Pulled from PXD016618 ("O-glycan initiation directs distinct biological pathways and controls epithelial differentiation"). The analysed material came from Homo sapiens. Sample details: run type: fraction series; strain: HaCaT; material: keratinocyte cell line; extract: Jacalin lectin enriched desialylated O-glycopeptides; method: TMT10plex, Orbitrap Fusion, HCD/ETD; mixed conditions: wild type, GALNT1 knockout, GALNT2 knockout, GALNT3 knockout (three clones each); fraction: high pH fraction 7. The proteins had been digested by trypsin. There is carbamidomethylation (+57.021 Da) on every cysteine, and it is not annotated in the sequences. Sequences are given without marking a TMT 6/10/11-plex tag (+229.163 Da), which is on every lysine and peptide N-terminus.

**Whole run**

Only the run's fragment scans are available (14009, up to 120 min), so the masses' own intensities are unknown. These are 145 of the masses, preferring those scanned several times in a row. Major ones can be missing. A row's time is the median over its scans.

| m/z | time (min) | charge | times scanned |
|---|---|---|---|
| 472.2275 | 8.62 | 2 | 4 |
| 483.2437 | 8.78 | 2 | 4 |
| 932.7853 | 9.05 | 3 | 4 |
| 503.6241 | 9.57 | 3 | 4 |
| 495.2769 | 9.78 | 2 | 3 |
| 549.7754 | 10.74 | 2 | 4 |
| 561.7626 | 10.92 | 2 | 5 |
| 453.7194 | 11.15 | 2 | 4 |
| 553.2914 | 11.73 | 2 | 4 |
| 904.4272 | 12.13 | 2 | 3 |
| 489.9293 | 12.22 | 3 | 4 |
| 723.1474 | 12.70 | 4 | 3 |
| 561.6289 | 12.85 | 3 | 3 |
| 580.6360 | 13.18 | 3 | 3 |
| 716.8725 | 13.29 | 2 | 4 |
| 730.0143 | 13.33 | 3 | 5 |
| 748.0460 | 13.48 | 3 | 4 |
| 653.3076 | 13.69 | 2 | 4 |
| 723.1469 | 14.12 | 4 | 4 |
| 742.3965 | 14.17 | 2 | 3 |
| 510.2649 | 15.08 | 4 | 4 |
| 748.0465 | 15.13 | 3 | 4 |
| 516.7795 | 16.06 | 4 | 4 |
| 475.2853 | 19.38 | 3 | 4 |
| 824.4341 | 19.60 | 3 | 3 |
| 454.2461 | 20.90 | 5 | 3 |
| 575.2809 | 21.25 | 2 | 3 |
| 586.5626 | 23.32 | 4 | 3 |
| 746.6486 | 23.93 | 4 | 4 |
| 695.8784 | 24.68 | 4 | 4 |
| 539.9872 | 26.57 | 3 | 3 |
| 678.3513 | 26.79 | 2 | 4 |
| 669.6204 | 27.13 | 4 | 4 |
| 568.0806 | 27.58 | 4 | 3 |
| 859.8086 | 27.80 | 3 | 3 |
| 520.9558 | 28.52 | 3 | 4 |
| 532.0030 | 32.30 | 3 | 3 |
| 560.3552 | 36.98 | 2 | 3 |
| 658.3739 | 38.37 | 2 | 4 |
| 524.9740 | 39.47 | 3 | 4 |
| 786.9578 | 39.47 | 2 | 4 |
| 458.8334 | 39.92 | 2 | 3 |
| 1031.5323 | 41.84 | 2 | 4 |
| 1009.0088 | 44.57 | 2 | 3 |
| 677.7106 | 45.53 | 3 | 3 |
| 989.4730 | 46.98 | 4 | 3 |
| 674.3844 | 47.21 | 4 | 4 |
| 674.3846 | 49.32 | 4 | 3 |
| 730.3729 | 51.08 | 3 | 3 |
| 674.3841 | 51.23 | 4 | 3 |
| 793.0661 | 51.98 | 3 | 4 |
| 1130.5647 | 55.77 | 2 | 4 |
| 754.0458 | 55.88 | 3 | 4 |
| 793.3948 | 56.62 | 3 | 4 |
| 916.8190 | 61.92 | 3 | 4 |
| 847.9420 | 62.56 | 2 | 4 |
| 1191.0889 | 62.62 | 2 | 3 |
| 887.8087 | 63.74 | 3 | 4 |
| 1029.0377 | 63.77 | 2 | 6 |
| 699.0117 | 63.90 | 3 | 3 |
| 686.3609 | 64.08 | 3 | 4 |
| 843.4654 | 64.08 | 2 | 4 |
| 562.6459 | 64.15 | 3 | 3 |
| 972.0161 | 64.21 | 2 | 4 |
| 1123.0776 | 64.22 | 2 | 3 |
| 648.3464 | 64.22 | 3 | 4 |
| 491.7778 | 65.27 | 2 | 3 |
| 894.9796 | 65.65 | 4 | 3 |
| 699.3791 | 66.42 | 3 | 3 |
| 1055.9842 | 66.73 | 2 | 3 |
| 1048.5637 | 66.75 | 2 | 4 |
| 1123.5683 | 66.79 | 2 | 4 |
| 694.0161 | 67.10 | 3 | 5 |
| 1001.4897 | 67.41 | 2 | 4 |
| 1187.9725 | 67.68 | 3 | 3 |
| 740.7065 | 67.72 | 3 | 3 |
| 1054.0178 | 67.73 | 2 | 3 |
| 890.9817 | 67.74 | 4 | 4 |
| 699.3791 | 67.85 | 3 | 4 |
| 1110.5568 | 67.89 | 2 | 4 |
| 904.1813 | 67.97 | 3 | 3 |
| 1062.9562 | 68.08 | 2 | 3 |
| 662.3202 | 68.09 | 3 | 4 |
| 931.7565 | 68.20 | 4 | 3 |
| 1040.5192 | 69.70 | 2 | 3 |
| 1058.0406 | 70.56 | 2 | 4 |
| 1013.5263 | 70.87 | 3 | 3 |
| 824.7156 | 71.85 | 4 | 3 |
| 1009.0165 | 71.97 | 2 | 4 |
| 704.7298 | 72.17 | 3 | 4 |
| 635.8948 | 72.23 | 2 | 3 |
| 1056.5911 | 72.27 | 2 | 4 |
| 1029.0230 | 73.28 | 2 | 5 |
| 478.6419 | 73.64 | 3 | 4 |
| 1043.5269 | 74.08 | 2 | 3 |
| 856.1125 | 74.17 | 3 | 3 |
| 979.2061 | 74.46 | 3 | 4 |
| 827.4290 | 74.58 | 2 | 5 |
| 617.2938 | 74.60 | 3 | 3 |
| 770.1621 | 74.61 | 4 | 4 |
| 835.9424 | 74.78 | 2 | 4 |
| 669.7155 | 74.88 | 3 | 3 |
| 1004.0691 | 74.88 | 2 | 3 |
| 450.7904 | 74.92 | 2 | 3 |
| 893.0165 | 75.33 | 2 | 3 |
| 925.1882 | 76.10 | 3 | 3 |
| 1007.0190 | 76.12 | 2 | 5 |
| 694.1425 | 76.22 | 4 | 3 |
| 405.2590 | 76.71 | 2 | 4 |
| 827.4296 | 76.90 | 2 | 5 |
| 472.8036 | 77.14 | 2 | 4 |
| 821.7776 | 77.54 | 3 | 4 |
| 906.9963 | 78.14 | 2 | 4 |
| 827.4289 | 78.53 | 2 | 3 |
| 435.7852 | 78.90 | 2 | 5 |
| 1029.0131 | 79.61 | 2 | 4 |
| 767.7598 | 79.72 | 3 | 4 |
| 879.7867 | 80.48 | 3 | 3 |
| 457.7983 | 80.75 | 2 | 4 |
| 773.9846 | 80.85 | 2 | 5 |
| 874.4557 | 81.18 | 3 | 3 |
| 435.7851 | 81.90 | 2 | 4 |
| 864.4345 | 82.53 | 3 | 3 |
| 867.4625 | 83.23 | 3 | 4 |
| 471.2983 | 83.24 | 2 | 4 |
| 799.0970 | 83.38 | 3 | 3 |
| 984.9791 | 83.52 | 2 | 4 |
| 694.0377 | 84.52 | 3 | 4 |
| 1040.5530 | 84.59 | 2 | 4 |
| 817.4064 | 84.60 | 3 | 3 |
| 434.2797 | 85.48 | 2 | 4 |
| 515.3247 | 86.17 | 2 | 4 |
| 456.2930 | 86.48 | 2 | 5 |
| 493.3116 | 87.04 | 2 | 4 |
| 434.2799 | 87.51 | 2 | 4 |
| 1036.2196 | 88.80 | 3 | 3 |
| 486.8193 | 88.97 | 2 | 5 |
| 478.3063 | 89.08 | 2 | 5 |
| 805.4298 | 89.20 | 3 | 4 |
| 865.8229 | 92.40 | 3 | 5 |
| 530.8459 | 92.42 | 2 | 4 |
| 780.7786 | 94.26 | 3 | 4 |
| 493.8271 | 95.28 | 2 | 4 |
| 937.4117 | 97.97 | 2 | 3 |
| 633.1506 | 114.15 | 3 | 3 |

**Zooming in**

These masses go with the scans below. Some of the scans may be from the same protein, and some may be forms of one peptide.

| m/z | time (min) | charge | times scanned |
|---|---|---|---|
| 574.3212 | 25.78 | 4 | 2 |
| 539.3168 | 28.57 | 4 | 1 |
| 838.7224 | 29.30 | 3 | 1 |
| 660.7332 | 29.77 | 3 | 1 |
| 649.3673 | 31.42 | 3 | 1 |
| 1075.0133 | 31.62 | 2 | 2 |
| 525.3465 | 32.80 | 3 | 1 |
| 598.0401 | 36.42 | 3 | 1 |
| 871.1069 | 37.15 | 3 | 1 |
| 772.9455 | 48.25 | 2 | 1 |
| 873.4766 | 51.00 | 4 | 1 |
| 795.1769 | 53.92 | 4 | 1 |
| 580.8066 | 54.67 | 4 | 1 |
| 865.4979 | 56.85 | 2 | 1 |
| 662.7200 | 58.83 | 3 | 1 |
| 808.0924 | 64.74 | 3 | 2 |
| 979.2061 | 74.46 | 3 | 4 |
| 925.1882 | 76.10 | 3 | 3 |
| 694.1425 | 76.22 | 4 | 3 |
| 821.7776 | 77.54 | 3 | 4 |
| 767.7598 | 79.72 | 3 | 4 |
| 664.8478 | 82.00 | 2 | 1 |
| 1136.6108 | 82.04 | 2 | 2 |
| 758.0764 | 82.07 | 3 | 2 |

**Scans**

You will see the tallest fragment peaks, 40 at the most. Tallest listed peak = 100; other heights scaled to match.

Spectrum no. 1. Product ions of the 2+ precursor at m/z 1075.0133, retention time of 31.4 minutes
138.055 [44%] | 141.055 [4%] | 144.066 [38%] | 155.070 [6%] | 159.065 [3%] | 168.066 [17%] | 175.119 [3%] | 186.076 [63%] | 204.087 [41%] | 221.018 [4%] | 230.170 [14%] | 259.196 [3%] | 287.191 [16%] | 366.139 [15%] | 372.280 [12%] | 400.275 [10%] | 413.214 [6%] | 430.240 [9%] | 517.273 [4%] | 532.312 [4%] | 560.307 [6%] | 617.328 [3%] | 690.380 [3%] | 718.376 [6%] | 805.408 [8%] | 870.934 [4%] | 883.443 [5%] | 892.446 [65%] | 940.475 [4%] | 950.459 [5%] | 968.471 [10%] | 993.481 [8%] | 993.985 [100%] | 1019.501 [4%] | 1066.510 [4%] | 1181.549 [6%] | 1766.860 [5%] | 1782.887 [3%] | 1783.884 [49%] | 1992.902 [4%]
Potential peptides:
- GICGTSYPTTSPGTR + O-linked sugar of composition HexNAc1Hex1 (+365.132 Da) (site open) [90%]
Protein: Desmoglein-3 (DSG3, P32926)
Identified fragments:
* 175.119 = y1
* 430.240 = y4
* 517.273 = y5
* 1066.510 = y10
* 287.191 = b1
* 400.275 = b2
* 560.307 = b3
* 617.328 = b4
* 718.376 = b5
* 805.408 = b6
* 968.471 = b7
* 413.214 = y4-NH3
* 950.459 = b7-H2O
* 259.196 = a1
* 372.280 = a2
* 532.312 = a3
* 690.380 = a5
* 940.475 = a7
* 138.055 = oxonium HexNAc fragment
* 144.066 = oxonium HexNAc fragment
* 168.066 = oxonium HexNAc-2H2O
* 186.076 = oxonium HexNAc-H2O
* 204.087 = oxonium HexNAc
* 366.139 = oxonium HexHexNAc
* 892.446 = Y0^2
* 993.985 = Y1^2
* 1783.884 = Y0
* 230.170 = intact tag

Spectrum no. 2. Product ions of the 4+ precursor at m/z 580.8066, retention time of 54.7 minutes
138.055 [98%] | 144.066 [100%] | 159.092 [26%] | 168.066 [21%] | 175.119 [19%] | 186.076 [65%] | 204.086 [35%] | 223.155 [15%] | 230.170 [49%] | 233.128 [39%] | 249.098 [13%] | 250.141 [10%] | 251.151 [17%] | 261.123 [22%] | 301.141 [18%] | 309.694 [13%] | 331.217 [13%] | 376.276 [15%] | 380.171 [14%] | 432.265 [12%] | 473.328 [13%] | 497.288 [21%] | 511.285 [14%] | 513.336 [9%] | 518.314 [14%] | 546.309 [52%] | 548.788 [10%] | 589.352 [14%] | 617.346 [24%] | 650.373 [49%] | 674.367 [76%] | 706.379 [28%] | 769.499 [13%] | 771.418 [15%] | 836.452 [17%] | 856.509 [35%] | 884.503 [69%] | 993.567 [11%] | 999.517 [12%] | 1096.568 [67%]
Potential peptides:
- TTNAGPLHPYWPQHLR and O-linked sugar of composition HexNAc1 (+203.079 Da), position not fixed by the fragments [90%]
Protein: 3-beta-hydroxysteroid-Delta(8),Delta(7)-isomerase (EBP, Q15125)
Identified fragments:
* 175.119 = y1
* 650.373 = y5
* 836.452 = y6
* 999.517 = y7
* 1096.568 = y8
* 548.788 = y8^2
* 331.217 = b1
* 432.265 = b2
* 546.309 = b3
* 617.346 = b4
* 674.367 = b5
* 771.418 = b6
* 884.503 = b7
* 511.285 = b8^2
* 518.314 = a3
* 589.352 = a4
* 856.509 = a7
* 138.055 = oxonium HexNAc fragment
* 144.066 = oxonium HexNAc fragment
* 168.066 = oxonium HexNAc-2H2O
* 186.076 = oxonium HexNAc-H2O
* 204.086 = oxonium HexNAc
* 706.379 = Y0^3
* 223.155 = LH-CO internal
* 233.128 = PY-CO internal
* 251.151 = LH internal
* 261.123 = PY internal
* 159.092 = immonium W
* 230.170 = intact tag

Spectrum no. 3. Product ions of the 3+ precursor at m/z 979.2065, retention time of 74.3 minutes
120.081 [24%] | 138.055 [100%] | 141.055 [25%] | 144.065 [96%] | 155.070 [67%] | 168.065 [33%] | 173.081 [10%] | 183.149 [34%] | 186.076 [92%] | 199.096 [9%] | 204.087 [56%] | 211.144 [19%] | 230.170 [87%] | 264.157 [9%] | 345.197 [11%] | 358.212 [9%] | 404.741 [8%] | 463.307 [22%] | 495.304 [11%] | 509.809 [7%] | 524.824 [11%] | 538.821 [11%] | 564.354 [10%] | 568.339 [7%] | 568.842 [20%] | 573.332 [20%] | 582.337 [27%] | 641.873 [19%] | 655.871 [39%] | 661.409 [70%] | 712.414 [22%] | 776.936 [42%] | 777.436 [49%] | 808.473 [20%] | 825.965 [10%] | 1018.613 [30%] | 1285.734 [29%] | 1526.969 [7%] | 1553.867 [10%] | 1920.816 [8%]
Potential peptides:
- DKISSSSFIEPIFPTSK + O-linked sugar of composition HexNAc1Hex1 (+365.132 Da) (site open) [90%]
Protein: Protein O-mannosyl-transferase TMTC3 (TMTC3, Q6ZXV5)
Identified fragments:
* 463.307 = y2
* 564.354 = y3
* 661.409 = y4
* 808.473 = y5
* 404.741 = y5^2
* 1018.613 = y7
* 509.809 = y7^2
* 345.197 = b1
* 495.304 = b5^2
* 538.821 = b6^2
* 582.337 = b7^2
* 655.871 = b8^2
* 712.414 = b9^2
* 776.936 = b10^2
* 573.332 = b7-H2O^2
* 138.055 = oxonium HexNAc fragment
* 144.065 = oxonium HexNAc fragment
* 168.065 = oxonium HexNAc-2H2O
* 186.076 = oxonium HexNAc-H2O
* 204.087 = oxonium HexNAc
* 1285.734 = Y0^2
* 183.149 = PI-CO internal
* 211.144 = PI internal
* 358.212 = PIF internal
* 120.081 = immonium F
* 230.170 = intact tag
* 777.436 = b10^2 13C

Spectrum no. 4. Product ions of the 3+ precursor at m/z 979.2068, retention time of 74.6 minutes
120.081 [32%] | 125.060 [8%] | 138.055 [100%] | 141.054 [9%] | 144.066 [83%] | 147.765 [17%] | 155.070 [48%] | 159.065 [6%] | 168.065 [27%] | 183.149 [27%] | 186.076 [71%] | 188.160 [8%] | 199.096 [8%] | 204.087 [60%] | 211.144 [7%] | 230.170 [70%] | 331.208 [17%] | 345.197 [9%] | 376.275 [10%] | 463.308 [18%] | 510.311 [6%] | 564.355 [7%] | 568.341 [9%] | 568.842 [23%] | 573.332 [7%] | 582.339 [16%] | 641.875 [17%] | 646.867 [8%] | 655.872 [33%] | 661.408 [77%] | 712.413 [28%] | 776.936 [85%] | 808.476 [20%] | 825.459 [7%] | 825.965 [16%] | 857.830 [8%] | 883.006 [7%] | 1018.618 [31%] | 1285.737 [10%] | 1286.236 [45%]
Potential peptides:
- DKISSSSFIEPIFPTSK plus O-linked sugar of composition HexNAc1Hex1 (+365.132 Da), site not determined [90%]
Protein: Protein O-mannosyl-transferase TMTC3 (TMTC3, Q6ZXV5)
Identified fragments:
* 376.275 = y1
* 463.308 = y2
* 564.355 = y3
* 661.408 = y4
* 331.208 = y4^2
* 808.476 = y5
* 1018.618 = y7
* 345.197 = b1
* 582.339 = b7^2
* 655.872 = b8^2
* 712.413 = b9^2
* 776.936 = b10^2
* 825.459 = b11^2
* 573.332 = b7-H2O^2
* 646.867 = b8-H2O^2
* 138.055 = oxonium HexNAc fragment
* 144.066 = oxonium HexNAc fragment
* 168.065 = oxonium HexNAc-2H2O
* 186.076 = oxonium HexNAc-H2O
* 204.087 = oxonium HexNAc
* 1285.737 = Y0^2
* 183.149 = PI-CO internal
* 211.144 = PI internal
* 120.081 = immonium F
* 230.170 = intact tag

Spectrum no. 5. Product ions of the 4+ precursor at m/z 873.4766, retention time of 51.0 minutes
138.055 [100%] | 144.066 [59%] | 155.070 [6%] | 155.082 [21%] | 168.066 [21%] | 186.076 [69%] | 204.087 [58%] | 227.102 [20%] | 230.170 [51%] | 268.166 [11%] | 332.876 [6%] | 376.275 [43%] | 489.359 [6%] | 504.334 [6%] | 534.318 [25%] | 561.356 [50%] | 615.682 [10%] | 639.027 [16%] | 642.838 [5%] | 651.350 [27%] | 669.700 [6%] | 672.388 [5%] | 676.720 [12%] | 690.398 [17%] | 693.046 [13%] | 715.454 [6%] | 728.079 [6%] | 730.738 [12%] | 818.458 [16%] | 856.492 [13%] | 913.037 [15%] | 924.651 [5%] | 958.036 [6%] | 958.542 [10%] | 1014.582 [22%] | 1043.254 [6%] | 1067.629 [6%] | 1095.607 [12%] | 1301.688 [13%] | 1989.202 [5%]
Potential peptides: none found

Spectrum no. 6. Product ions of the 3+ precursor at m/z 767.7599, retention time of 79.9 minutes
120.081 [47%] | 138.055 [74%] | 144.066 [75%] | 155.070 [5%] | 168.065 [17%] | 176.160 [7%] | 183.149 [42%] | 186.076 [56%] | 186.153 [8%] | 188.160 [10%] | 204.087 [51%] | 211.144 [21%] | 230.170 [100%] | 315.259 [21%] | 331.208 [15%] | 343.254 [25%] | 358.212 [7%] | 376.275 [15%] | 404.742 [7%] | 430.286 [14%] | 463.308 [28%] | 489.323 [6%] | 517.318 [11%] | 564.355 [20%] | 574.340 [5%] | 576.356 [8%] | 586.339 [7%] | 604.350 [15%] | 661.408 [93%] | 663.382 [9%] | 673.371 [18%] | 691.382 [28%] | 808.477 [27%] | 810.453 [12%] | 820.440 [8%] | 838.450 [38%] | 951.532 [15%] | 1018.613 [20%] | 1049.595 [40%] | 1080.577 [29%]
Potential peptides:
- ISSSSFIEPIFPTSK and O-linked sugar of composition HexNAc1 (+203.079 Da), position not fixed by the fragments [90%]
Protein: Protein O-mannosyl-transferase TMTC3 (TMTC3, Q6ZXV5)
Identified fragments:
* 376.275 = y1
* 463.308 = y2
* 564.355 = y3
* 661.408 = y4
* 331.208 = y4^2
* 808.477 = y5
* 404.742 = y5^2
* 1018.613 = y7
* 343.254 = b1
* 430.286 = b2
* 517.318 = b3
* 604.350 = b4
* 691.382 = b5
* 838.450 = b6
* 951.532 = b7
* 1080.577 = b8
* 586.339 = b4-H2O
* 673.371 = b5-H2O
* 820.440 = b6-H2O
* 315.259 = a1
* 489.323 = a3
* 576.356 = a4
* 810.453 = a6
* 138.055 = oxonium HexNAc fragment
* 144.066 = oxonium HexNAc fragment
* 168.065 = oxonium HexNAc-2H2O
* 186.076 = oxonium HexNAc-H2O
* 204.087 = oxonium HexNAc
* 1049.595 = Y0^2
* 183.149 = PI-CO internal
* 211.144 = PI internal
* 358.212 = PIF internal
* 120.081 = immonium F
* 230.170 = intact tag

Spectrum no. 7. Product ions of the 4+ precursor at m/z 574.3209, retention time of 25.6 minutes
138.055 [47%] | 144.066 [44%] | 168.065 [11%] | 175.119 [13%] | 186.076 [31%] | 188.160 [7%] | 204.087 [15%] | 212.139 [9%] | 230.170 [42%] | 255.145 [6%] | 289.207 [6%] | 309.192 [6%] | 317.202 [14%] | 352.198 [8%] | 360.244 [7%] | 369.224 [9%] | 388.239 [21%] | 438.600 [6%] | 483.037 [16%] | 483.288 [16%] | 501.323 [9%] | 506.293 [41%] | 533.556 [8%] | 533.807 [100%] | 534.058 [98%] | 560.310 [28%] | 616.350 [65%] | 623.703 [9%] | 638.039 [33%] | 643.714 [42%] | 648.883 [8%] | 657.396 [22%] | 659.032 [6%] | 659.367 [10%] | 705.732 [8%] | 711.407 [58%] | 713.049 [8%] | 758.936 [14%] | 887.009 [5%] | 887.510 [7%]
Potential peptides:
- SALDTAARSTKPPR and O-linked sugar of composition HexNAc1Hex1 (+365.132 Da), position not fixed by the fragments [90%]
Protein: Protein FAM3C (FAM3C, Q92520)
Identified fragments:
* 175.119 = y1
* 369.224 = y3
* 657.396 = y10^2
* 438.600 = y10^3
* 317.202 = b1
* 388.239 = b2
* 501.323 = b3
* 616.350 = b4
* 255.145 = y2-NH3
* 352.198 = y3-NH3
* 648.883 = y10-NH3^2
* 289.207 = a1
* 360.244 = a2
* 138.055 = oxonium HexNAc fragment
* 144.066 = oxonium HexNAc fragment
* 168.065 = oxonium HexNAc-2H2O
* 186.076 = oxonium HexNAc-H2O
* 204.087 = oxonium HexNAc
* 483.037 = Y0^4
* 533.807 = Y1^4
* 643.714 = Y0^3
* 711.407 = Y1^3
* 230.170 = intact tag
* 483.288 = Y0^4 13C
* 534.058 = Y1^4 13C

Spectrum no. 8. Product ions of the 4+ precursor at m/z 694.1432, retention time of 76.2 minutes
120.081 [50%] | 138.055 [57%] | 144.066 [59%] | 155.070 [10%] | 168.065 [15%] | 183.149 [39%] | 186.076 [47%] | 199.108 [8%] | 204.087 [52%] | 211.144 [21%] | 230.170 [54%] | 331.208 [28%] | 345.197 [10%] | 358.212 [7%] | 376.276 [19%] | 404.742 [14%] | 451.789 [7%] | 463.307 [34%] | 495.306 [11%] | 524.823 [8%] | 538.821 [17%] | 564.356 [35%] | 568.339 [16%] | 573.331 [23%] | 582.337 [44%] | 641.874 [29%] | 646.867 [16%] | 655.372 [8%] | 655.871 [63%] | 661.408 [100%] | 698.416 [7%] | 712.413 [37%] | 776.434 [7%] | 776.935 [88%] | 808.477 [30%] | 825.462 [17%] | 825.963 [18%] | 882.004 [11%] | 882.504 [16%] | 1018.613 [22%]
Potential peptides: unassigned

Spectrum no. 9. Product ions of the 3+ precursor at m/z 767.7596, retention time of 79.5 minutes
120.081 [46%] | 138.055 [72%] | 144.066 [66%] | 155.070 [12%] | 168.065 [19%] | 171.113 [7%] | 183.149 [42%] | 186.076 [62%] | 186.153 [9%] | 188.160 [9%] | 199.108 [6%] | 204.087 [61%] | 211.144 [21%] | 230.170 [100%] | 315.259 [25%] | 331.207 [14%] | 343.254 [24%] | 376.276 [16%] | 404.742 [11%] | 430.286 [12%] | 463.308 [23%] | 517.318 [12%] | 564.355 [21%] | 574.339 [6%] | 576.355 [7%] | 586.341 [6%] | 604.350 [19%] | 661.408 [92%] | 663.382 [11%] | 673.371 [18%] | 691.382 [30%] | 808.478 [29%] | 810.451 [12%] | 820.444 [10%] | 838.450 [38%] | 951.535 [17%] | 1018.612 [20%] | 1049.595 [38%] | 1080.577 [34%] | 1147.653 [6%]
Potential peptides:
- ISSSSFIEPIFPTSK with O-linked sugar of composition HexNAc1 (+203.079 Da) (unlocalised) [90%]
Protein: Protein O-mannosyl-transferase TMTC3 (TMTC3, Q6ZXV5)
Identified fragments:
* 376.276 = y1
* 463.308 = y2
* 564.355 = y3
* 661.408 = y4
* 331.207 = y4^2
* 808.478 = y5
* 404.742 = y5^2
* 1018.612 = y7
* 1147.653 = y8
* 343.254 = b1
* 430.286 = b2
* 517.318 = b3
* 604.350 = b4
* 691.382 = b5
* 838.450 = b6
* 951.535 = b7
* 1080.577 = b8
* 586.341 = b4-H2O
* 673.371 = b5-H2O
* 820.444 = b6-H2O
* 315.259 = a1
* 576.355 = a4
* 663.382 = a5
* 810.451 = a6
* 138.055 = oxonium HexNAc fragment
* 144.066 = oxonium HexNAc fragment
* 168.065 = oxonium HexNAc-2H2O
* 186.076 = oxonium HexNAc-H2O
* 204.087 = oxonium HexNAc
* 1049.595 = Y0^2
* 171.113 = PT-CO internal
* 183.149 = PI-CO internal
* 199.108 = PT internal
* 211.144 = PI internal
* 120.081 = immonium F
* 230.170 = intact tag

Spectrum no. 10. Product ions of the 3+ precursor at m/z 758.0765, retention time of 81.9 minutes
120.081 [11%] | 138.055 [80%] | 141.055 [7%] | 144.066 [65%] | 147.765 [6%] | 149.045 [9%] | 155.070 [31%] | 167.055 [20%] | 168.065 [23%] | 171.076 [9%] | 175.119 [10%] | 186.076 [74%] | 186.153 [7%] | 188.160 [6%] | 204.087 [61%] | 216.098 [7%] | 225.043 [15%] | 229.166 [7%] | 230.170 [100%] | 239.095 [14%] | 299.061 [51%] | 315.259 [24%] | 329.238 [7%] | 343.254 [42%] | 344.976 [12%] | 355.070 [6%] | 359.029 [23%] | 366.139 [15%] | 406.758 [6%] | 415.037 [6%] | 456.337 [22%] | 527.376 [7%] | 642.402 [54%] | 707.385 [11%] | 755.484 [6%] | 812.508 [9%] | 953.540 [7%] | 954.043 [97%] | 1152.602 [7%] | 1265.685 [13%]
Potential peptides:
- LIADLGSTSITNLGFR with O-linked sugar of composition HexNAc1Hex1 (+365.132 Da) (unlocalised) [90%]
Protein: Protein FAM3C (FAM3C, Q92520)
Identified fragments:
* 175.119 = y1
* 707.385 = y6
* 1152.602 = y11
* 1265.685 = y12
* 343.254 = b1
* 456.337 = b2
* 527.376 = b3
* 642.402 = b4
* 755.484 = b5
* 812.508 = b6
* 315.259 = a1
* 138.055 = oxonium HexNAc fragment
* 144.066 = oxonium HexNAc fragment
* 168.065 = oxonium HexNAc-2H2O
* 186.076 = oxonium HexNAc-H2O
* 204.087 = oxonium HexNAc
* 366.139 = oxonium HexHexNAc
* 954.043 = Y0^2
* 216.098 = TN internal
* 120.081 = immonium F
* 230.170 = intact tag

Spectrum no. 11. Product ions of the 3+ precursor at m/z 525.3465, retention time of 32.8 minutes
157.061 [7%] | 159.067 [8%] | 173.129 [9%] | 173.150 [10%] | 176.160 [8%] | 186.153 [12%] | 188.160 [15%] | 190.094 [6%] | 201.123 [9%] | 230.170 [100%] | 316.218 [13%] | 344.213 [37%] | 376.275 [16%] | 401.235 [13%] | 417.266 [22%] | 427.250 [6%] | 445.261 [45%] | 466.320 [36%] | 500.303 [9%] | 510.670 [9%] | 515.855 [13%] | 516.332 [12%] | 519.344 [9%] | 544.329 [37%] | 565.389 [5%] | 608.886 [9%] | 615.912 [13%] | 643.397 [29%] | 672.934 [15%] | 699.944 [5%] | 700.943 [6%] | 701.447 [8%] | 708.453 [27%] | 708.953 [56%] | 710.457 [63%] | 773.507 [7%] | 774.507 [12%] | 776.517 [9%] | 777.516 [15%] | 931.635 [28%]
Potential peptides:
- NTVVPTKK [99%]
Protein: Endoplasmic reticulum chaperone BiP (HSPA5, P11021)
Identified fragments:
* 376.275 = y1
* 931.635 = y4
* 466.320 = y4^2
* 515.855 = y5^2
* 565.389 = y6^2
* 615.912 = y7^2
* 344.213 = b1
* 445.261 = b2
* 544.329 = b3
* 643.397 = b4
* 427.250 = b2-H2O
* 316.218 = a1
* 417.266 = a2
* 516.332 = a3
* 519.344 = precursor-H2O^3
* 173.129 = TV-CO internal
* 201.123 = TV internal
* 230.170 = intact tag

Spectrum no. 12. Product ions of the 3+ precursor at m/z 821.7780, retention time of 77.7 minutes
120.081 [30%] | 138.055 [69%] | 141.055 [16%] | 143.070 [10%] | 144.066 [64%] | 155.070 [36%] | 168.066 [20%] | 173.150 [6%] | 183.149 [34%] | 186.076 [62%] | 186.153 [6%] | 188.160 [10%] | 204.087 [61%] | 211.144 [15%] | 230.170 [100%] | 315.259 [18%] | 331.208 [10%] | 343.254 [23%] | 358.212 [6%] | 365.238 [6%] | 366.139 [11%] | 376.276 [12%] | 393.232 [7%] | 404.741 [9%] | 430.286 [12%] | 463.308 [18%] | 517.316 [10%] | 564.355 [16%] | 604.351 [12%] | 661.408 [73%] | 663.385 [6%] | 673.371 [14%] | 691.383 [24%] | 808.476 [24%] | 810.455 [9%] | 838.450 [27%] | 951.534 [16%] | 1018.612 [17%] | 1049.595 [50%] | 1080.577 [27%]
Potential peptides:
- ISSSSFIEPIFPTSK + O-linked sugar of composition HexNAc1Hex1 (+365.132 Da) (site open) [90%]
Protein: Protein O-mannosyl-transferase TMTC3 (TMTC3, Q6ZXV5)
Identified fragments:
* 376.276 = y1
* 463.308 = y2
* 564.355 = y3
* 661.408 = y4
* 331.208 = y4^2
* 808.476 = y5
* 404.741 = y5^2
* 1018.612 = y7
* 343.254 = b1
* 430.286 = b2
* 517.316 = b3
* 604.351 = b4
* 691.383 = b5
* 838.450 = b6
* 951.534 = b7
* 1080.577 = b8
* 673.371 = b5-H2O
* 315.259 = a1
* 663.385 = a5
* 810.455 = a6
* 138.055 = oxonium HexNAc fragment
* 144.066 = oxonium HexNAc fragment
* 168.066 = oxonium HexNAc-2H2O
* 186.076 = oxonium HexNAc-H2O
* 204.087 = oxonium HexNAc
* 366.139 = oxonium HexHexNAc
* 1049.595 = Y0^2
* 183.149 = PI-CO internal
* 211.144 = PI internal
* 358.212 = PIF internal
* 120.081 = immonium F
* 230.170 = intact tag

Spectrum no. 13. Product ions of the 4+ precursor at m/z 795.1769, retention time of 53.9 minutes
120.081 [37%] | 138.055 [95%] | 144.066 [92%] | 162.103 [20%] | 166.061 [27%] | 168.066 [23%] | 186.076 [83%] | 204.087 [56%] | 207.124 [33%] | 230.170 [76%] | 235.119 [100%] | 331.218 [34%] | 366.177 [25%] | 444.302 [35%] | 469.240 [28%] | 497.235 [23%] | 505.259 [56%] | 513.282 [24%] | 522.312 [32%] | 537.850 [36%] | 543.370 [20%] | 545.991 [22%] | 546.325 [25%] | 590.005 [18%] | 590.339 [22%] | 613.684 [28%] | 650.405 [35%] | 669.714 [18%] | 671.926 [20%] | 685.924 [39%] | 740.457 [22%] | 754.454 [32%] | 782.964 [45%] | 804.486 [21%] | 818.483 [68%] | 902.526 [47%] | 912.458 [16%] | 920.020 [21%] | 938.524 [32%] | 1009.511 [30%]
Potential peptides: unassigned

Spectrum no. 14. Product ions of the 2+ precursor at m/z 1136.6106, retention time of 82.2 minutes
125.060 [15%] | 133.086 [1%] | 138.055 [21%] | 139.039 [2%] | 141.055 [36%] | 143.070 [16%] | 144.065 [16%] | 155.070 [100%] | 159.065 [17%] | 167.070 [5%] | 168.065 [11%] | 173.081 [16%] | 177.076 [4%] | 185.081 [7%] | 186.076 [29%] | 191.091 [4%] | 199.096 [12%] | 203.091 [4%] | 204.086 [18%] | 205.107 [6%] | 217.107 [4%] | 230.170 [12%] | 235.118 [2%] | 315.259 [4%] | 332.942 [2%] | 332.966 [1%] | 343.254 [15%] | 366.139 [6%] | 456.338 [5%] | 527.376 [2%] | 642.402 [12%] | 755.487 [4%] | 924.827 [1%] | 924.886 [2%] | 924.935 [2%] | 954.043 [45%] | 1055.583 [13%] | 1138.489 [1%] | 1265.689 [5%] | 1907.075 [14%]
Potential peptides: not identified

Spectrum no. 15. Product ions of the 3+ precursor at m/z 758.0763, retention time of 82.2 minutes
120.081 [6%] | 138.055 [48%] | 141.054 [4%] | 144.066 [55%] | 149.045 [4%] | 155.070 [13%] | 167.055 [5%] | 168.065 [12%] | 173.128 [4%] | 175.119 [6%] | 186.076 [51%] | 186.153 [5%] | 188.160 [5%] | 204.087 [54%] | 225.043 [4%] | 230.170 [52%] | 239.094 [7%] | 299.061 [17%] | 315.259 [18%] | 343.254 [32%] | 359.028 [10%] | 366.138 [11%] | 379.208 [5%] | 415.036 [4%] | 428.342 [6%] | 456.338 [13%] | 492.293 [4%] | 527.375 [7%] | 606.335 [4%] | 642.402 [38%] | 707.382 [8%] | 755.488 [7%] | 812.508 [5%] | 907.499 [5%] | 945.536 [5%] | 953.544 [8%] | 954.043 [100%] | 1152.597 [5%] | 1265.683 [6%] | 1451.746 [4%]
Potential peptides:
- LIADLGSTSITNLGFR, carrying O-linked sugar of composition HexNAc1Hex1 (+365.132 Da) at an undetermined site [90%]
Protein: Protein FAM3C (FAM3C, Q92520)
Identified fragments:
* 175.119 = y1
* 379.208 = y3
* 492.293 = y4
* 606.335 = y5
* 707.382 = y6
* 907.499 = y8
* 1152.597 = y11
* 1265.683 = y12
* 1451.746 = y14
* 343.254 = b1
* 456.338 = b2
* 527.375 = b3
* 642.402 = b4
* 755.488 = b5
* 812.508 = b6
* 315.259 = a1
* 428.342 = a2
* 138.055 = oxonium HexNAc fragment
* 144.066 = oxonium HexNAc fragment
* 168.065 = oxonium HexNAc-2H2O
* 186.076 = oxonium HexNAc-H2O
* 204.087 = oxonium HexNAc
* 366.138 = oxonium HexHexNAc
* 954.043 = Y0^2
* 120.081 = immonium F
* 230.170 = intact tag

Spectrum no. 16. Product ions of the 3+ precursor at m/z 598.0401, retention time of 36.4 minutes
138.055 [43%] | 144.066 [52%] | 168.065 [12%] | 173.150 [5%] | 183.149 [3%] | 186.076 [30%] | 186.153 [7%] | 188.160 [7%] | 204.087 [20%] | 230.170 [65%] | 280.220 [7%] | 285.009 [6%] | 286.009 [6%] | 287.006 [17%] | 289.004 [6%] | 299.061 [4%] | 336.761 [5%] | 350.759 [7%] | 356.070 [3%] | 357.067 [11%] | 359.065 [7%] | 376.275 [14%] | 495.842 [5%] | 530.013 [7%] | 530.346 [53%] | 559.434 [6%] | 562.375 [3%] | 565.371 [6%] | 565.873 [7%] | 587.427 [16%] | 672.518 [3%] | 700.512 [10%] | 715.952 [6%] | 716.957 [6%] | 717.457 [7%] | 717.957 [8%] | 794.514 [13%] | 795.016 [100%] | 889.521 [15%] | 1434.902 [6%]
Potential peptides:
- KIPTESVK plus O-linked sugar of composition HexNAc1 (+203.079 Da), site not determined [90%]
Protein: Protein O-mannosyl-transferase TMTC3 (TMTC3, Q6ZXV5)
Identified fragments:
* 376.275 = y1
* 562.375 = y3
* 889.521 = y6
* 587.427 = b1
* 700.512 = b2
* 350.759 = b2^2
* 559.434 = a1
* 672.518 = a2
* 138.055 = oxonium HexNAc fragment
* 144.066 = oxonium HexNAc fragment
* 168.065 = oxonium HexNAc-2H2O
* 186.076 = oxonium HexNAc-H2O
* 204.087 = oxonium HexNAc
* 530.346 = Y0^3
* 795.016 = Y0^2
* 230.170 = intact tag

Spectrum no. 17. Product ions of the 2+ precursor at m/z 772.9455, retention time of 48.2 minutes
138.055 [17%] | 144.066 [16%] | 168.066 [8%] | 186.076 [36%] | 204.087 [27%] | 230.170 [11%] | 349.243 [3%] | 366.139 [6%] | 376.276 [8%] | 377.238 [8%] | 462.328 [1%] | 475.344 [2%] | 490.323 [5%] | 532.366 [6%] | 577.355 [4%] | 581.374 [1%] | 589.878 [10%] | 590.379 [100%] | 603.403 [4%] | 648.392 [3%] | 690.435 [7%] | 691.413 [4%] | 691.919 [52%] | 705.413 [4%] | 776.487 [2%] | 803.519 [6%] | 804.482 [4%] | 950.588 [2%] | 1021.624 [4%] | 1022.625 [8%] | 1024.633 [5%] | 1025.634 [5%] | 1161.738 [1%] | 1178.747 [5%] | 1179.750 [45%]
Potential peptides:
- FLS[Glycan:O-HexNAc1Hex1]AGVK [90%]
Protein: Carbohydrate sulfotransferase 12 (CHST12, Q9NRB3)
Identified fragments:
* 376.276 = y1
* 475.344 = y2
* 532.366 = y3
* 603.403 = y4
* 690.435 = y5
* 803.519 = y6
* 377.238 = b1
* 490.323 = b2
* 577.355 = b3
* 648.392 = b4
* 705.413 = b5
* 804.482 = b6
* 349.243 = a1
* 462.328 = a2
* 776.487 = a6
* 138.055 = oxonium HexNAc fragment
* 144.066 = oxonium HexNAc fragment
* 168.066 = oxonium HexNAc-2H2O
* 186.076 = oxonium HexNAc-H2O
* 204.087 = oxonium HexNAc
* 366.139 = oxonium HexHexNAc
* 590.379 = Y0^2
* 691.919 = Y1^2
* 1179.750 = Y0
* 230.170 = intact tag

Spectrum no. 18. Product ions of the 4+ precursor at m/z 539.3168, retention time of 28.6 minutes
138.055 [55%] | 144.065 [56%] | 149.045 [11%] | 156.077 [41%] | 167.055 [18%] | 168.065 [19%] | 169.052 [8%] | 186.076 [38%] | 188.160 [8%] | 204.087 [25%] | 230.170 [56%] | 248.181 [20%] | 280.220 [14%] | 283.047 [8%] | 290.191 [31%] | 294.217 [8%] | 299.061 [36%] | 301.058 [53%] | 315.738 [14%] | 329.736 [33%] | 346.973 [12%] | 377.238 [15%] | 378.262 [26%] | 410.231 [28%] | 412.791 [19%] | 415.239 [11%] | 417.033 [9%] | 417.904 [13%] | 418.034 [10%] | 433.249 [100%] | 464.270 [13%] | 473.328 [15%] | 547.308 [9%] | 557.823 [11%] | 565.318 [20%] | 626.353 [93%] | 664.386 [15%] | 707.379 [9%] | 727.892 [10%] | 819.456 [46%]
Potential peptides: unassigned

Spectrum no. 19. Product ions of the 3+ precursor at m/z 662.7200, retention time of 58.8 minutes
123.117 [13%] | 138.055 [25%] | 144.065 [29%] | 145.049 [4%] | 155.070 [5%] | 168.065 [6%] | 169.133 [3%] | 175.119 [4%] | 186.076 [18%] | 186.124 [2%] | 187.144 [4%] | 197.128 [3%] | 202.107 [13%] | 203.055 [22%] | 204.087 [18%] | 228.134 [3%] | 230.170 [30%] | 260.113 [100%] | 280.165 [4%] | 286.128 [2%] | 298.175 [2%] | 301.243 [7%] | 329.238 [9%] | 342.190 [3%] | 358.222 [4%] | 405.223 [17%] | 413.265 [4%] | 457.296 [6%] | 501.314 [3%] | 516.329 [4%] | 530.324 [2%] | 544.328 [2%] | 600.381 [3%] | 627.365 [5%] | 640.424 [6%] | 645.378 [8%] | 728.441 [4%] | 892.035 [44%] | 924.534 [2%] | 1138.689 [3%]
Potential peptides:
- VQSTPVTIQVINVR plus O-linked sugar of composition HexNAc1 (+203.079 Da), site not determined [90%]
Protein: Desmoglein-3 (DSG3, P32926)
Identified fragments:
* 175.119 = y1
* 501.314 = y4
* 600.381 = y5
* 728.441 = y6
* 1138.689 = y10
* 329.238 = b1
* 457.296 = b2
* 544.328 = b3
* 645.378 = b4
* 627.365 = b4-H2O
* 924.534 = b7-H2O
* 301.243 = a1
* 516.329 = a3
* 138.055 = oxonium HexNAc fragment
* 144.065 = oxonium HexNAc fragment
* 168.065 = oxonium HexNAc-2H2O
* 186.076 = oxonium HexNAc-H2O
* 204.087 = oxonium HexNAc
* 892.035 = Y0^2
* 169.133 = PV-CO internal
* 197.128 = PV internal
* 228.134 = QV internal
* 280.165 = TPV-H2O internal
* 298.175 = TPV internal
* 230.170 = intact tag

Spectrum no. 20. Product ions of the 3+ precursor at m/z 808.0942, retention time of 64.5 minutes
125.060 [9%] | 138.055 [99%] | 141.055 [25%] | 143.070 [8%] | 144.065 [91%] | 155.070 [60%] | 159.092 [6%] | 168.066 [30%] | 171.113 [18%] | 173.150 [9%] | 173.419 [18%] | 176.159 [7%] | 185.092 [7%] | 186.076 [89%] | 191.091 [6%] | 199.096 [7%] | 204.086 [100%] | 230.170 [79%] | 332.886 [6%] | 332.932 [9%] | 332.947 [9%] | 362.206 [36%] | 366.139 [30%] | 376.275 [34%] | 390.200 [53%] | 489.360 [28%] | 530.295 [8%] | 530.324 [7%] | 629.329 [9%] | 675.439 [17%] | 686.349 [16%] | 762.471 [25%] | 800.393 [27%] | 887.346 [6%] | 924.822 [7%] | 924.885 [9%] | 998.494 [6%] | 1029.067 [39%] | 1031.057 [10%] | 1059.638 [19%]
Potential peptides:
- CPAAGNPTPSISWLK and O-linked sugar of composition HexNAc1Hex1 (+365.132 Da), position not fixed by the fragments [90%]
Protein: Fibroblast growth factor receptor 3 (FGFR3, P22607)
Identified fragments:
* 376.275 = y1
* 489.360 = y2
* 675.439 = y3
* 762.471 = y4
* 1059.638 = y7
* 530.324 = y7^2
* 390.200 = b1
* 629.329 = b4
* 686.349 = b5
* 800.393 = b6
* 998.494 = b8
* 362.206 = a1
* 530.295 = a3
* 138.055 = oxonium HexNAc fragment
* 144.065 = oxonium HexNAc fragment
* 168.066 = oxonium HexNAc-2H2O
* 186.076 = oxonium HexNAc-H2O
* 204.086 = oxonium HexNAc
* 366.139 = oxonium HexHexNAc
* 1029.067 = Y0^2
* 185.092 = PS internal
* 159.092 = immonium W
* 230.170 = intact tag

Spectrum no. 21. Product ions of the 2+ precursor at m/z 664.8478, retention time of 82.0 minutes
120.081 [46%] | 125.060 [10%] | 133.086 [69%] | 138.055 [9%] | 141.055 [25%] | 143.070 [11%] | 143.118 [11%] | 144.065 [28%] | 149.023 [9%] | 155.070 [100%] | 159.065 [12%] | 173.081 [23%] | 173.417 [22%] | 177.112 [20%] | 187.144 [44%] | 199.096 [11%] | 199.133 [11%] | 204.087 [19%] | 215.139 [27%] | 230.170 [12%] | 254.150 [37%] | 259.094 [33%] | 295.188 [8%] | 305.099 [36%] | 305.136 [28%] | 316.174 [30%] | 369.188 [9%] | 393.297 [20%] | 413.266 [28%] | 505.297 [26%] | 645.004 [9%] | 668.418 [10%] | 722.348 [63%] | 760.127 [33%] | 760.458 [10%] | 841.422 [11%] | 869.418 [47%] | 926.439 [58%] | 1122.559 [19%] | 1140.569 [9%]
Potential peptides:
- FQCGFGLTIG [99%]
Protein: Mitochondrial import receptor subunit TOM40 homolog (TOMM40, O96008)
Identified fragments:
* 505.297 = b2
* 722.348 = b4
* 869.418 = b5
* 926.439 = b6
* 1140.569 = b8
* 1122.559 = b8-H2O
* 841.422 = a5
* 120.081 = immonium F
* 230.170 = intact tag

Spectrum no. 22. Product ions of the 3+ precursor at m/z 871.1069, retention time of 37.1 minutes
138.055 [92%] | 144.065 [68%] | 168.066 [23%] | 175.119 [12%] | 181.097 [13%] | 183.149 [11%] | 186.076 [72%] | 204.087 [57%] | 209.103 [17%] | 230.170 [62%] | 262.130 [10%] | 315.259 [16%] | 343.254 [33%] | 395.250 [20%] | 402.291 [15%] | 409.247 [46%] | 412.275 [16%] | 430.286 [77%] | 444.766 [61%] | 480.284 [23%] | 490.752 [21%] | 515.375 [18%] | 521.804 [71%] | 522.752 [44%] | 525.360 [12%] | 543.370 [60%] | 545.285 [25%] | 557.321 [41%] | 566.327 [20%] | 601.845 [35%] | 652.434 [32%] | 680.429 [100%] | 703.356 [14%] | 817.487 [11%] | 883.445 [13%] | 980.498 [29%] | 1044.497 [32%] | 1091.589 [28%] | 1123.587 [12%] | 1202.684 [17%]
Potential peptides:
- LSLHHAATAAPPM[Oxidation]GTPLCR and O-linked sugar of composition HexNAc1Hex1 (+365.132 Da), position not fixed by the fragments [90%]
Protein: Xylosyltransferase 2 (XYLT2, Q9H1B5)
Identified fragments:
* 175.119 = y1
* 545.285 = y4
* 703.356 = y6
* 1044.497 = y9
* 522.752 = y9^2
* 343.254 = b1
* 430.286 = b2
* 543.370 = b3
* 680.429 = b4
* 817.487 = b5
* 409.247 = b5^2
* 444.766 = b6^2
* 480.284 = b7^2
* 566.327 = b9^2
* 1202.684 = b10
* 601.845 = b10^2
* 883.445 = y8-CH4SO
* 980.498 = y9-CH4SO
* 490.752 = y9-CH4SO^2
* 412.275 = b2-H2O
* 525.360 = b3-H2O
* 521.804 = b8-H2O^2
* 557.321 = b9-H2O^2
* 315.259 = a1
* 402.291 = a2
* 515.375 = a3
* 652.434 = a4
* 138.055 = oxonium HexNAc fragment
* 144.065 = oxonium HexNAc fragment
* 168.066 = oxonium HexNAc-2H2O
* 186.076 = oxonium HexNAc-H2O
* 204.087 = oxonium HexNAc
* 1123.587 = Y0^2
* 209.103 = HA internal
* 230.170 = intact tag

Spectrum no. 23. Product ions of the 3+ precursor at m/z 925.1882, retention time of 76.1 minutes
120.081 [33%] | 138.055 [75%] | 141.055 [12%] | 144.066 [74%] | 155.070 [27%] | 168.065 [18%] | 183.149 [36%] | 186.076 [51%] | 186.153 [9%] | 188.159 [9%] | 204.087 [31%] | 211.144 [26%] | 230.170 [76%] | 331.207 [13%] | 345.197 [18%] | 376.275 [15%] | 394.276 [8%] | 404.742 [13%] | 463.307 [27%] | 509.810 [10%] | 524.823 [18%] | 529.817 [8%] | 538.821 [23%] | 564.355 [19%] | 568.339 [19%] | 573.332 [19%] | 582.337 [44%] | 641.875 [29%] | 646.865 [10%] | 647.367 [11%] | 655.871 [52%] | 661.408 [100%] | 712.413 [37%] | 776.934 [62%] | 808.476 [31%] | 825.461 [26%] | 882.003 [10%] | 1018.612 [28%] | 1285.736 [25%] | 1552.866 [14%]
Potential peptides:
- DKISSSSFIEPIFPTSK and O-linked sugar of composition HexNAc1 (+203.079 Da), position not fixed by the fragments [90%]
Protein: Protein O-mannosyl-transferase TMTC3 (TMTC3, Q6ZXV5)
Identified fragments:
* 376.275 = y1
* 463.307 = y2
* 564.355 = y3
* 661.408 = y4
* 331.207 = y4^2
* 808.476 = y5
* 404.742 = y5^2
* 1018.612 = y7
* 509.810 = y7^2
* 345.197 = b1
* 538.821 = b6^2
* 582.337 = b7^2
* 655.871 = b8^2
* 712.413 = b9^2
* 1552.866 = b10
* 776.934 = b10^2
* 825.461 = b11^2
* 882.003 = b12^2
* 529.817 = b6-H2O^2
* 573.332 = b7-H2O^2
* 646.865 = b8-H2O^2
* 138.055 = oxonium HexNAc fragment
* 144.066 = oxonium HexNAc fragment
* 168.065 = oxonium HexNAc-2H2O
* 186.076 = oxonium HexNAc-H2O
* 204.087 = oxonium HexNAc
* 1285.736 = Y0^2
* 183.149 = PI-CO internal
* 211.144 = PI internal
* 120.081 = immonium F
* 230.170 = intact tag
* 647.367 = b8-H2O^2 13C

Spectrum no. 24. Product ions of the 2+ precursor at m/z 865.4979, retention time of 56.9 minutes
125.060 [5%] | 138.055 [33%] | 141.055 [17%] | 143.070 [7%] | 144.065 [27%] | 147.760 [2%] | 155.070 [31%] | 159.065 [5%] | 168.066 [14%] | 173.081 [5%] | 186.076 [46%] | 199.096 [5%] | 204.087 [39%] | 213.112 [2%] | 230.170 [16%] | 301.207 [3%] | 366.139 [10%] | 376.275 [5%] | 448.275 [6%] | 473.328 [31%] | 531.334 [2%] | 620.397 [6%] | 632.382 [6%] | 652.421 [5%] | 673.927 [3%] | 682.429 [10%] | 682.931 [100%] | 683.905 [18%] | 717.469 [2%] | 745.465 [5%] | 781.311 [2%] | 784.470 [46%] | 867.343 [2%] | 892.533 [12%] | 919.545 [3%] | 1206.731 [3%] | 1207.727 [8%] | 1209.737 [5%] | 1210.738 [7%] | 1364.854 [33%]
Potential peptides:
- STTIIFPK + O-linked sugar of composition HexNAc1Hex1 (+365.132 Da) (site open) [90%]
Protein: Refilin-A (RFLNA, Q6ZTI6)
Identified fragments:
* 376.275 = y1
* 473.328 = y2
* 620.397 = y3
* 632.382 = b4
* 745.465 = b5
* 892.533 = b6
* 717.469 = a5
* 138.055 = oxonium HexNAc fragment
* 144.065 = oxonium HexNAc fragment
* 168.066 = oxonium HexNAc-2H2O
* 186.076 = oxonium HexNAc-H2O
* 204.087 = oxonium HexNAc
* 366.139 = oxonium HexHexNAc
* 682.931 = Y0^2
* 784.470 = Y1^2
* 1364.854 = Y0
* 230.170 = intact tag

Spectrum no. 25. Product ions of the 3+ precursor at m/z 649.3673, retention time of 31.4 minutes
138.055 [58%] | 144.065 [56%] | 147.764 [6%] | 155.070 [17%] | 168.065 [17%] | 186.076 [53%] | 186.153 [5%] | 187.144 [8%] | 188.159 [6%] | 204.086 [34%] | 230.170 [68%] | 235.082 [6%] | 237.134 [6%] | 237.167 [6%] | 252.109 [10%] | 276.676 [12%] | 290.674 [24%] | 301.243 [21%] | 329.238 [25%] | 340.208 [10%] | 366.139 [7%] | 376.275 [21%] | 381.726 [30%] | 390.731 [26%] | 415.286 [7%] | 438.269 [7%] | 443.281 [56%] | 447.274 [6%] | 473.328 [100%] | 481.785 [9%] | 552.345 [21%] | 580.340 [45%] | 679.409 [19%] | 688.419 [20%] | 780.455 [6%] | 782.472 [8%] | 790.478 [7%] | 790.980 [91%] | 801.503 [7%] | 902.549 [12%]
Potential peptides:
- VNHVTLSQPK plus O-linked sugar of composition HexNAc1Hex1 (+365.132 Da), site not determined [90%]
Protein: Beta-2-microglobulin (B2M, P61769)
Identified fragments:
* 376.275 = y1
* 473.328 = y2
* 237.167 = y2^2
* 688.419 = y4
* 801.503 = y5
* 902.549 = y6
* 329.238 = b1
* 443.281 = b2
* 580.340 = b3
* 290.674 = b3^2
* 679.409 = b4
* 340.208 = b4^2
* 780.455 = b5
* 390.731 = b5^2
* 447.274 = b6^2
* 381.726 = b5-H2O^2
* 438.269 = b6-H2O^2
* 481.785 = b7-H2O^2
* 301.243 = a1
* 415.286 = a2
* 552.345 = a3
* 138.055 = oxonium HexNAc fragment
* 144.065 = oxonium HexNAc fragment
* 168.065 = oxonium HexNAc-2H2O
* 186.076 = oxonium HexNAc-H2O
* 204.086 = oxonium HexNAc
* 366.139 = oxonium HexHexNAc
* 790.980 = Y0^2
* 237.134 = HV internal
* 252.109 = NH internal
* 230.170 = intact tag

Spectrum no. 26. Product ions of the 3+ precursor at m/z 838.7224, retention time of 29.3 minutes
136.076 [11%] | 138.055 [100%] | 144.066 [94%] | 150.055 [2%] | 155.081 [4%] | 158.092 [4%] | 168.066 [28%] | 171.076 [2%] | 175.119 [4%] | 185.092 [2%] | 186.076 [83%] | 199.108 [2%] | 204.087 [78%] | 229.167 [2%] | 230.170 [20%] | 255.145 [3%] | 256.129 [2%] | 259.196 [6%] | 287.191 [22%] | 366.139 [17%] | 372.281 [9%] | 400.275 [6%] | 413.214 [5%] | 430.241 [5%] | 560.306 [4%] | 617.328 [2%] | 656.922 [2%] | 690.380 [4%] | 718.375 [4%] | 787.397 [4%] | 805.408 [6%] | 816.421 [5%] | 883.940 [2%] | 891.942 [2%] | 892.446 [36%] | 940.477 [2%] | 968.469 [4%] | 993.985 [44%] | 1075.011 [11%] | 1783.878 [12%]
Potential peptides:
- GICGTSYPTTSPGTR with O-linked sugar of composition HexNAc2Hex2 (+730.264 Da); the site is not settled [90%]
Protein: Desmoglein-3 (DSG3, P32926)
Identified fragments:
* 175.119 = y1
* 430.241 = y4
* 816.421 = y8
* 287.191 = b1
* 400.275 = b2
* 560.306 = b3
* 617.328 = b4
* 718.375 = b5
* 805.408 = b6
* 968.469 = b7
* 158.092 = y1-NH3
* 413.214 = y4-NH3
* 787.397 = b6-H2O
* 259.196 = a1
* 372.281 = a2
* 690.380 = a5
* 940.477 = a7
* 138.055 = oxonium HexNAc fragment
* 144.066 = oxonium HexNAc fragment
* 168.066 = oxonium HexNAc-2H2O
* 186.076 = oxonium HexNAc-H2O
* 204.087 = oxonium HexNAc
* 366.139 = oxonium HexHexNAc
* 892.446 = Y0^2
* 993.985 = Y1^2
* 1783.878 = Y0
* 155.081 = PG internal
* 185.092 = SP internal
* 199.108 = PT internal
* 256.129 = PGT internal
* 136.076 = immonium Y
* 230.170 = intact tag

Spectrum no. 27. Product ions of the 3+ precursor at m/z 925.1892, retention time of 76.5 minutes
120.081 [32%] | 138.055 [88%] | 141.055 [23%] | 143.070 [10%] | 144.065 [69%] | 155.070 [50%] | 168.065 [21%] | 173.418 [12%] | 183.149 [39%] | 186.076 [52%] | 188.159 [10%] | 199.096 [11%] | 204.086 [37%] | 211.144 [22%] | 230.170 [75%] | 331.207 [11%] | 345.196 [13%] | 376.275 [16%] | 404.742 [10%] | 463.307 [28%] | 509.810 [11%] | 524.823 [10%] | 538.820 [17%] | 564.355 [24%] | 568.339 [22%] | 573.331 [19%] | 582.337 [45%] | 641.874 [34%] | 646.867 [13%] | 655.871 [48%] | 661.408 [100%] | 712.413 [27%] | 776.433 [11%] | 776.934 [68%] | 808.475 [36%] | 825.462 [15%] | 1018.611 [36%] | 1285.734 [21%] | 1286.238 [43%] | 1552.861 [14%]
Potential peptides:
- DKISSSSFIEPIFPTSK with O-linked sugar of composition HexNAc1 (+203.079 Da); the site is not settled [90%]
Protein: Protein O-mannosyl-transferase TMTC3 (TMTC3, Q6ZXV5)
Identified fragments:
* 376.275 = y1
* 463.307 = y2
* 564.355 = y3
* 661.408 = y4
* 331.207 = y4^2
* 808.475 = y5
* 404.742 = y5^2
* 1018.611 = y7
* 509.810 = y7^2
* 345.196 = b1
* 538.820 = b6^2
* 582.337 = b7^2
* 655.871 = b8^2
* 712.413 = b9^2
* 1552.861 = b10
* 776.934 = b10^2
* 825.462 = b11^2
* 573.331 = b7-H2O^2
* 646.867 = b8-H2O^2
* 138.055 = oxonium HexNAc fragment
* 144.065 = oxonium HexNAc fragment
* 168.065 = oxonium HexNAc-2H2O
* 186.076 = oxonium HexNAc-H2O
* 204.086 = oxonium HexNAc
* 1285.734 = Y0^2
* 183.149 = PI-CO internal
* 211.144 = PI internal
* 120.081 = immonium F
* 230.170 = intact tag
* 1286.238 = Y0^2 13C

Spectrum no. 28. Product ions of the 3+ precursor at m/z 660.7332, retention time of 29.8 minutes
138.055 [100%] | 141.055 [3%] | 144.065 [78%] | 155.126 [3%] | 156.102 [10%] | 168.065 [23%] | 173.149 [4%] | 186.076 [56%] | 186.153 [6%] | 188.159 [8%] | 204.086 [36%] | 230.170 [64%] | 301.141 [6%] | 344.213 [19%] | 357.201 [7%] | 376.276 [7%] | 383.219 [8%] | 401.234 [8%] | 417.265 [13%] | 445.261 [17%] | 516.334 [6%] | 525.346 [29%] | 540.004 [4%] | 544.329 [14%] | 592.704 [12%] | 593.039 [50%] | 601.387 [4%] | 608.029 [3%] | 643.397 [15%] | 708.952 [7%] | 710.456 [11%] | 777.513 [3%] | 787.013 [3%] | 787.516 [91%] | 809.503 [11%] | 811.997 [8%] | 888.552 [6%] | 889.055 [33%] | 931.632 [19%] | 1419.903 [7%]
Potential peptides:
- NTVVPTKK + O-linked sugar of composition HexNAc2 (+406.159 Da) (site open) [90%]
Protein: Endoplasmic reticulum chaperone BiP (HSPA5, P11021)
Identified fragments:
* 376.276 = y1
* 931.632 = y4
* 344.213 = b1
* 445.261 = b2
* 544.329 = b3
* 643.397 = b4
* 417.265 = a2
* 516.334 = a3
* 138.055 = oxonium HexNAc fragment
* 144.065 = oxonium HexNAc fragment
* 168.065 = oxonium HexNAc-2H2O
* 186.076 = oxonium HexNAc-H2O
* 204.086 = oxonium HexNAc
* 525.346 = Y0^3
* 593.039 = Y1^3
* 787.516 = Y0^2
* 889.055 = Y1^2
* 230.170 = intact tag

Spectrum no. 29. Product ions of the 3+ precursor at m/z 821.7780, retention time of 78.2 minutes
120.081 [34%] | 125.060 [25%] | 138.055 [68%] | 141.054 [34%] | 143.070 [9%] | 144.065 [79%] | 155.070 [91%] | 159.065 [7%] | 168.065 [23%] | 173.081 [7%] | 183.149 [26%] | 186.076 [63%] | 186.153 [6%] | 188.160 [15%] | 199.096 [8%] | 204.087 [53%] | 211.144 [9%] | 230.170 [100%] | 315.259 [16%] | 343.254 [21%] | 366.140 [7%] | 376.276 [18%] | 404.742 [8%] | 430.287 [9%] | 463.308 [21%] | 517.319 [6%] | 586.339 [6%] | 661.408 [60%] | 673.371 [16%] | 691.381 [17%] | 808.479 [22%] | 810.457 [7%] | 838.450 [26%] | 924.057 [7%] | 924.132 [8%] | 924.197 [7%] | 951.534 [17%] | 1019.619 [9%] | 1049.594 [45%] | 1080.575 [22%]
Potential peptides:
- ISSSSFIEPIFPTSK with O-linked sugar of composition HexNAc1Hex1 (+365.132 Da); the site is not settled [90%]
Protein: Protein O-mannosyl-transferase TMTC3 (TMTC3, Q6ZXV5)
Identified fragments:
* 376.276 = y1
* 463.308 = y2
* 661.408 = y4
* 808.479 = y5
* 404.742 = y5^2
* 343.254 = b1
* 430.287 = b2
* 517.319 = b3
* 691.381 = b5
* 838.450 = b6
* 951.534 = b7
* 1080.575 = b8
* 586.339 = b4-H2O
* 673.371 = b5-H2O
* 315.259 = a1
* 810.457 = a6
* 138.055 = oxonium HexNAc fragment
* 144.065 = oxonium HexNAc fragment
* 168.065 = oxonium HexNAc-2H2O
* 186.076 = oxonium HexNAc-H2O
* 204.087 = oxonium HexNAc
* 366.140 = oxonium HexHexNAc
* 1049.594 = Y0^2
* 183.149 = PI-CO internal
* 211.144 = PI internal
* 120.081 = immonium F
* 230.170 = intact tag

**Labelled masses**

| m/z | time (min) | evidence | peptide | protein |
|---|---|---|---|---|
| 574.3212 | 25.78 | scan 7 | SALDTAARSTKPPR plus O-linked sugar of composition HexNAc1Hex1 (+365.132 Da), site not determined | FAM3C |
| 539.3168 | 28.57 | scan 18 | unlabelled | - |
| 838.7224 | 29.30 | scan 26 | GICGTSYPTTSPGTR and O-linked sugar of composition HexNAc2Hex2 (+730.264 Da), position not fixed by the fragments | DSG3 |
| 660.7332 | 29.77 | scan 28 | NTVVPTKK + O-linked sugar of composition HexNAc2 (+406.159 Da) (site open) | HSPA5 |
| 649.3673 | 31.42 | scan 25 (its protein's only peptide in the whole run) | VNHVTLSQPK plus O-linked sugar of composition HexNAc1Hex1 (+365.132 Da), site not determined | B2M (rests on one peptide) |
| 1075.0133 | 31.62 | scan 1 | GICGTSYPTTSPGTR with O-linked sugar of composition HexNAc1Hex1 (+365.132 Da) (unlocalised) | DSG3 |
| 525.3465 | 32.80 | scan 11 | NTVVPTKK | HSPA5 |
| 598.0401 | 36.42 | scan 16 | KIPTESVK with O-linked sugar of composition HexNAc1 (+203.079 Da); the site is not settled | TMTC3 |
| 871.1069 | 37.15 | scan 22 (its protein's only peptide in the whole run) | LSLHHAATAAPPM[Oxidation]GTPLCR, carrying O-linked sugar of composition HexNAc1Hex1 (+365.132 Da) at an undetermined site | XYLT2 (rests on one peptide) |
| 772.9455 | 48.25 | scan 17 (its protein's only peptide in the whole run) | FLS[Glycan:O-HexNAc1Hex1]AGVK | CHST12 (rests on one peptide) |
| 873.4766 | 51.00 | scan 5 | unlabelled | - |
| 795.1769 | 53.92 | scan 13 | unlabelled | - |
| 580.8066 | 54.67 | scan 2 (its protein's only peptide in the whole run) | TTNAGPLHPYWPQHLR plus O-linked sugar of composition HexNAc1 (+203.079 Da), site not determined | EBP (rests on one peptide) |
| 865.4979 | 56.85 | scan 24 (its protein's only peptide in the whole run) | STTIIFPK and O-linked sugar of composition HexNAc1Hex1 (+365.132 Da), position not fixed by the fragments | RFLNA (rests on one peptide) |
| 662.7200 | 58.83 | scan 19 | VQSTPVTIQVINVR plus O-linked sugar of composition HexNAc1 (+203.079 Da), site not determined | DSG3 |
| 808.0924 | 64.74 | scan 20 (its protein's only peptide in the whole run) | CPAAGNPTPSISWLK and O-linked sugar of composition HexNAc1Hex1 (+365.132 Da), position not fixed by the fragments | FGFR3 (rests on one peptide) |
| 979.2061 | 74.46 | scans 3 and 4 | DKISSSSFIEPIFPTSK, carrying O-linked sugar of composition HexNAc1Hex1 (+365.132 Da) at an undetermined site | TMTC3 |
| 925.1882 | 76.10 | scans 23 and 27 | DKISSSSFIEPIFPTSK, carrying O-linked sugar of composition HexNAc1 (+203.079 Da) at an undetermined site | TMTC3 |
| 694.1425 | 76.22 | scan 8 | unlabelled | - |
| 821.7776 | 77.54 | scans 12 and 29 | ISSSSFIEPIFPTSK and O-linked sugar of composition HexNAc1Hex1 (+365.132 Da), position not fixed by the fragments | TMTC3 |
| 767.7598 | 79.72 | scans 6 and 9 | ISSSSFIEPIFPTSK with O-linked sugar of composition HexNAc1 (+203.079 Da); the site is not settled | TMTC3 |
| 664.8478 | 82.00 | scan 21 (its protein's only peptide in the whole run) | FQCGFGLTIG | TOMM40 (rests on one peptide) |
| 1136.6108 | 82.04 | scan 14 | unlabelled | - |
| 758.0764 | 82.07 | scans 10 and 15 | LIADLGSTSITNLGFR and O-linked sugar of composition HexNAc1Hex1 (+365.132 Da), position not fixed by the fragments | FAM3C |

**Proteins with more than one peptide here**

- Scans 1, 19 and 26: 2 peptides of Desmoglein-3 (DSG3, P32926). These scans cover residues 365-378 and 593-607 of its 999 residues.
- Scans 3, 4, 6, 9, 12, 16, 23, 27 and 29: 3 peptides of Protein O-mannosyl-transferase TMTC3 (TMTC3, Q6ZXV5). These scans cover residues 817-833 and 841-848 of its 915 residues.
- Scans 7, 10 and 15: 2 peptides of Protein FAM3C (FAM3C, Q92520). These scans cover residues 42-55 and 164-179 of its 227 residues.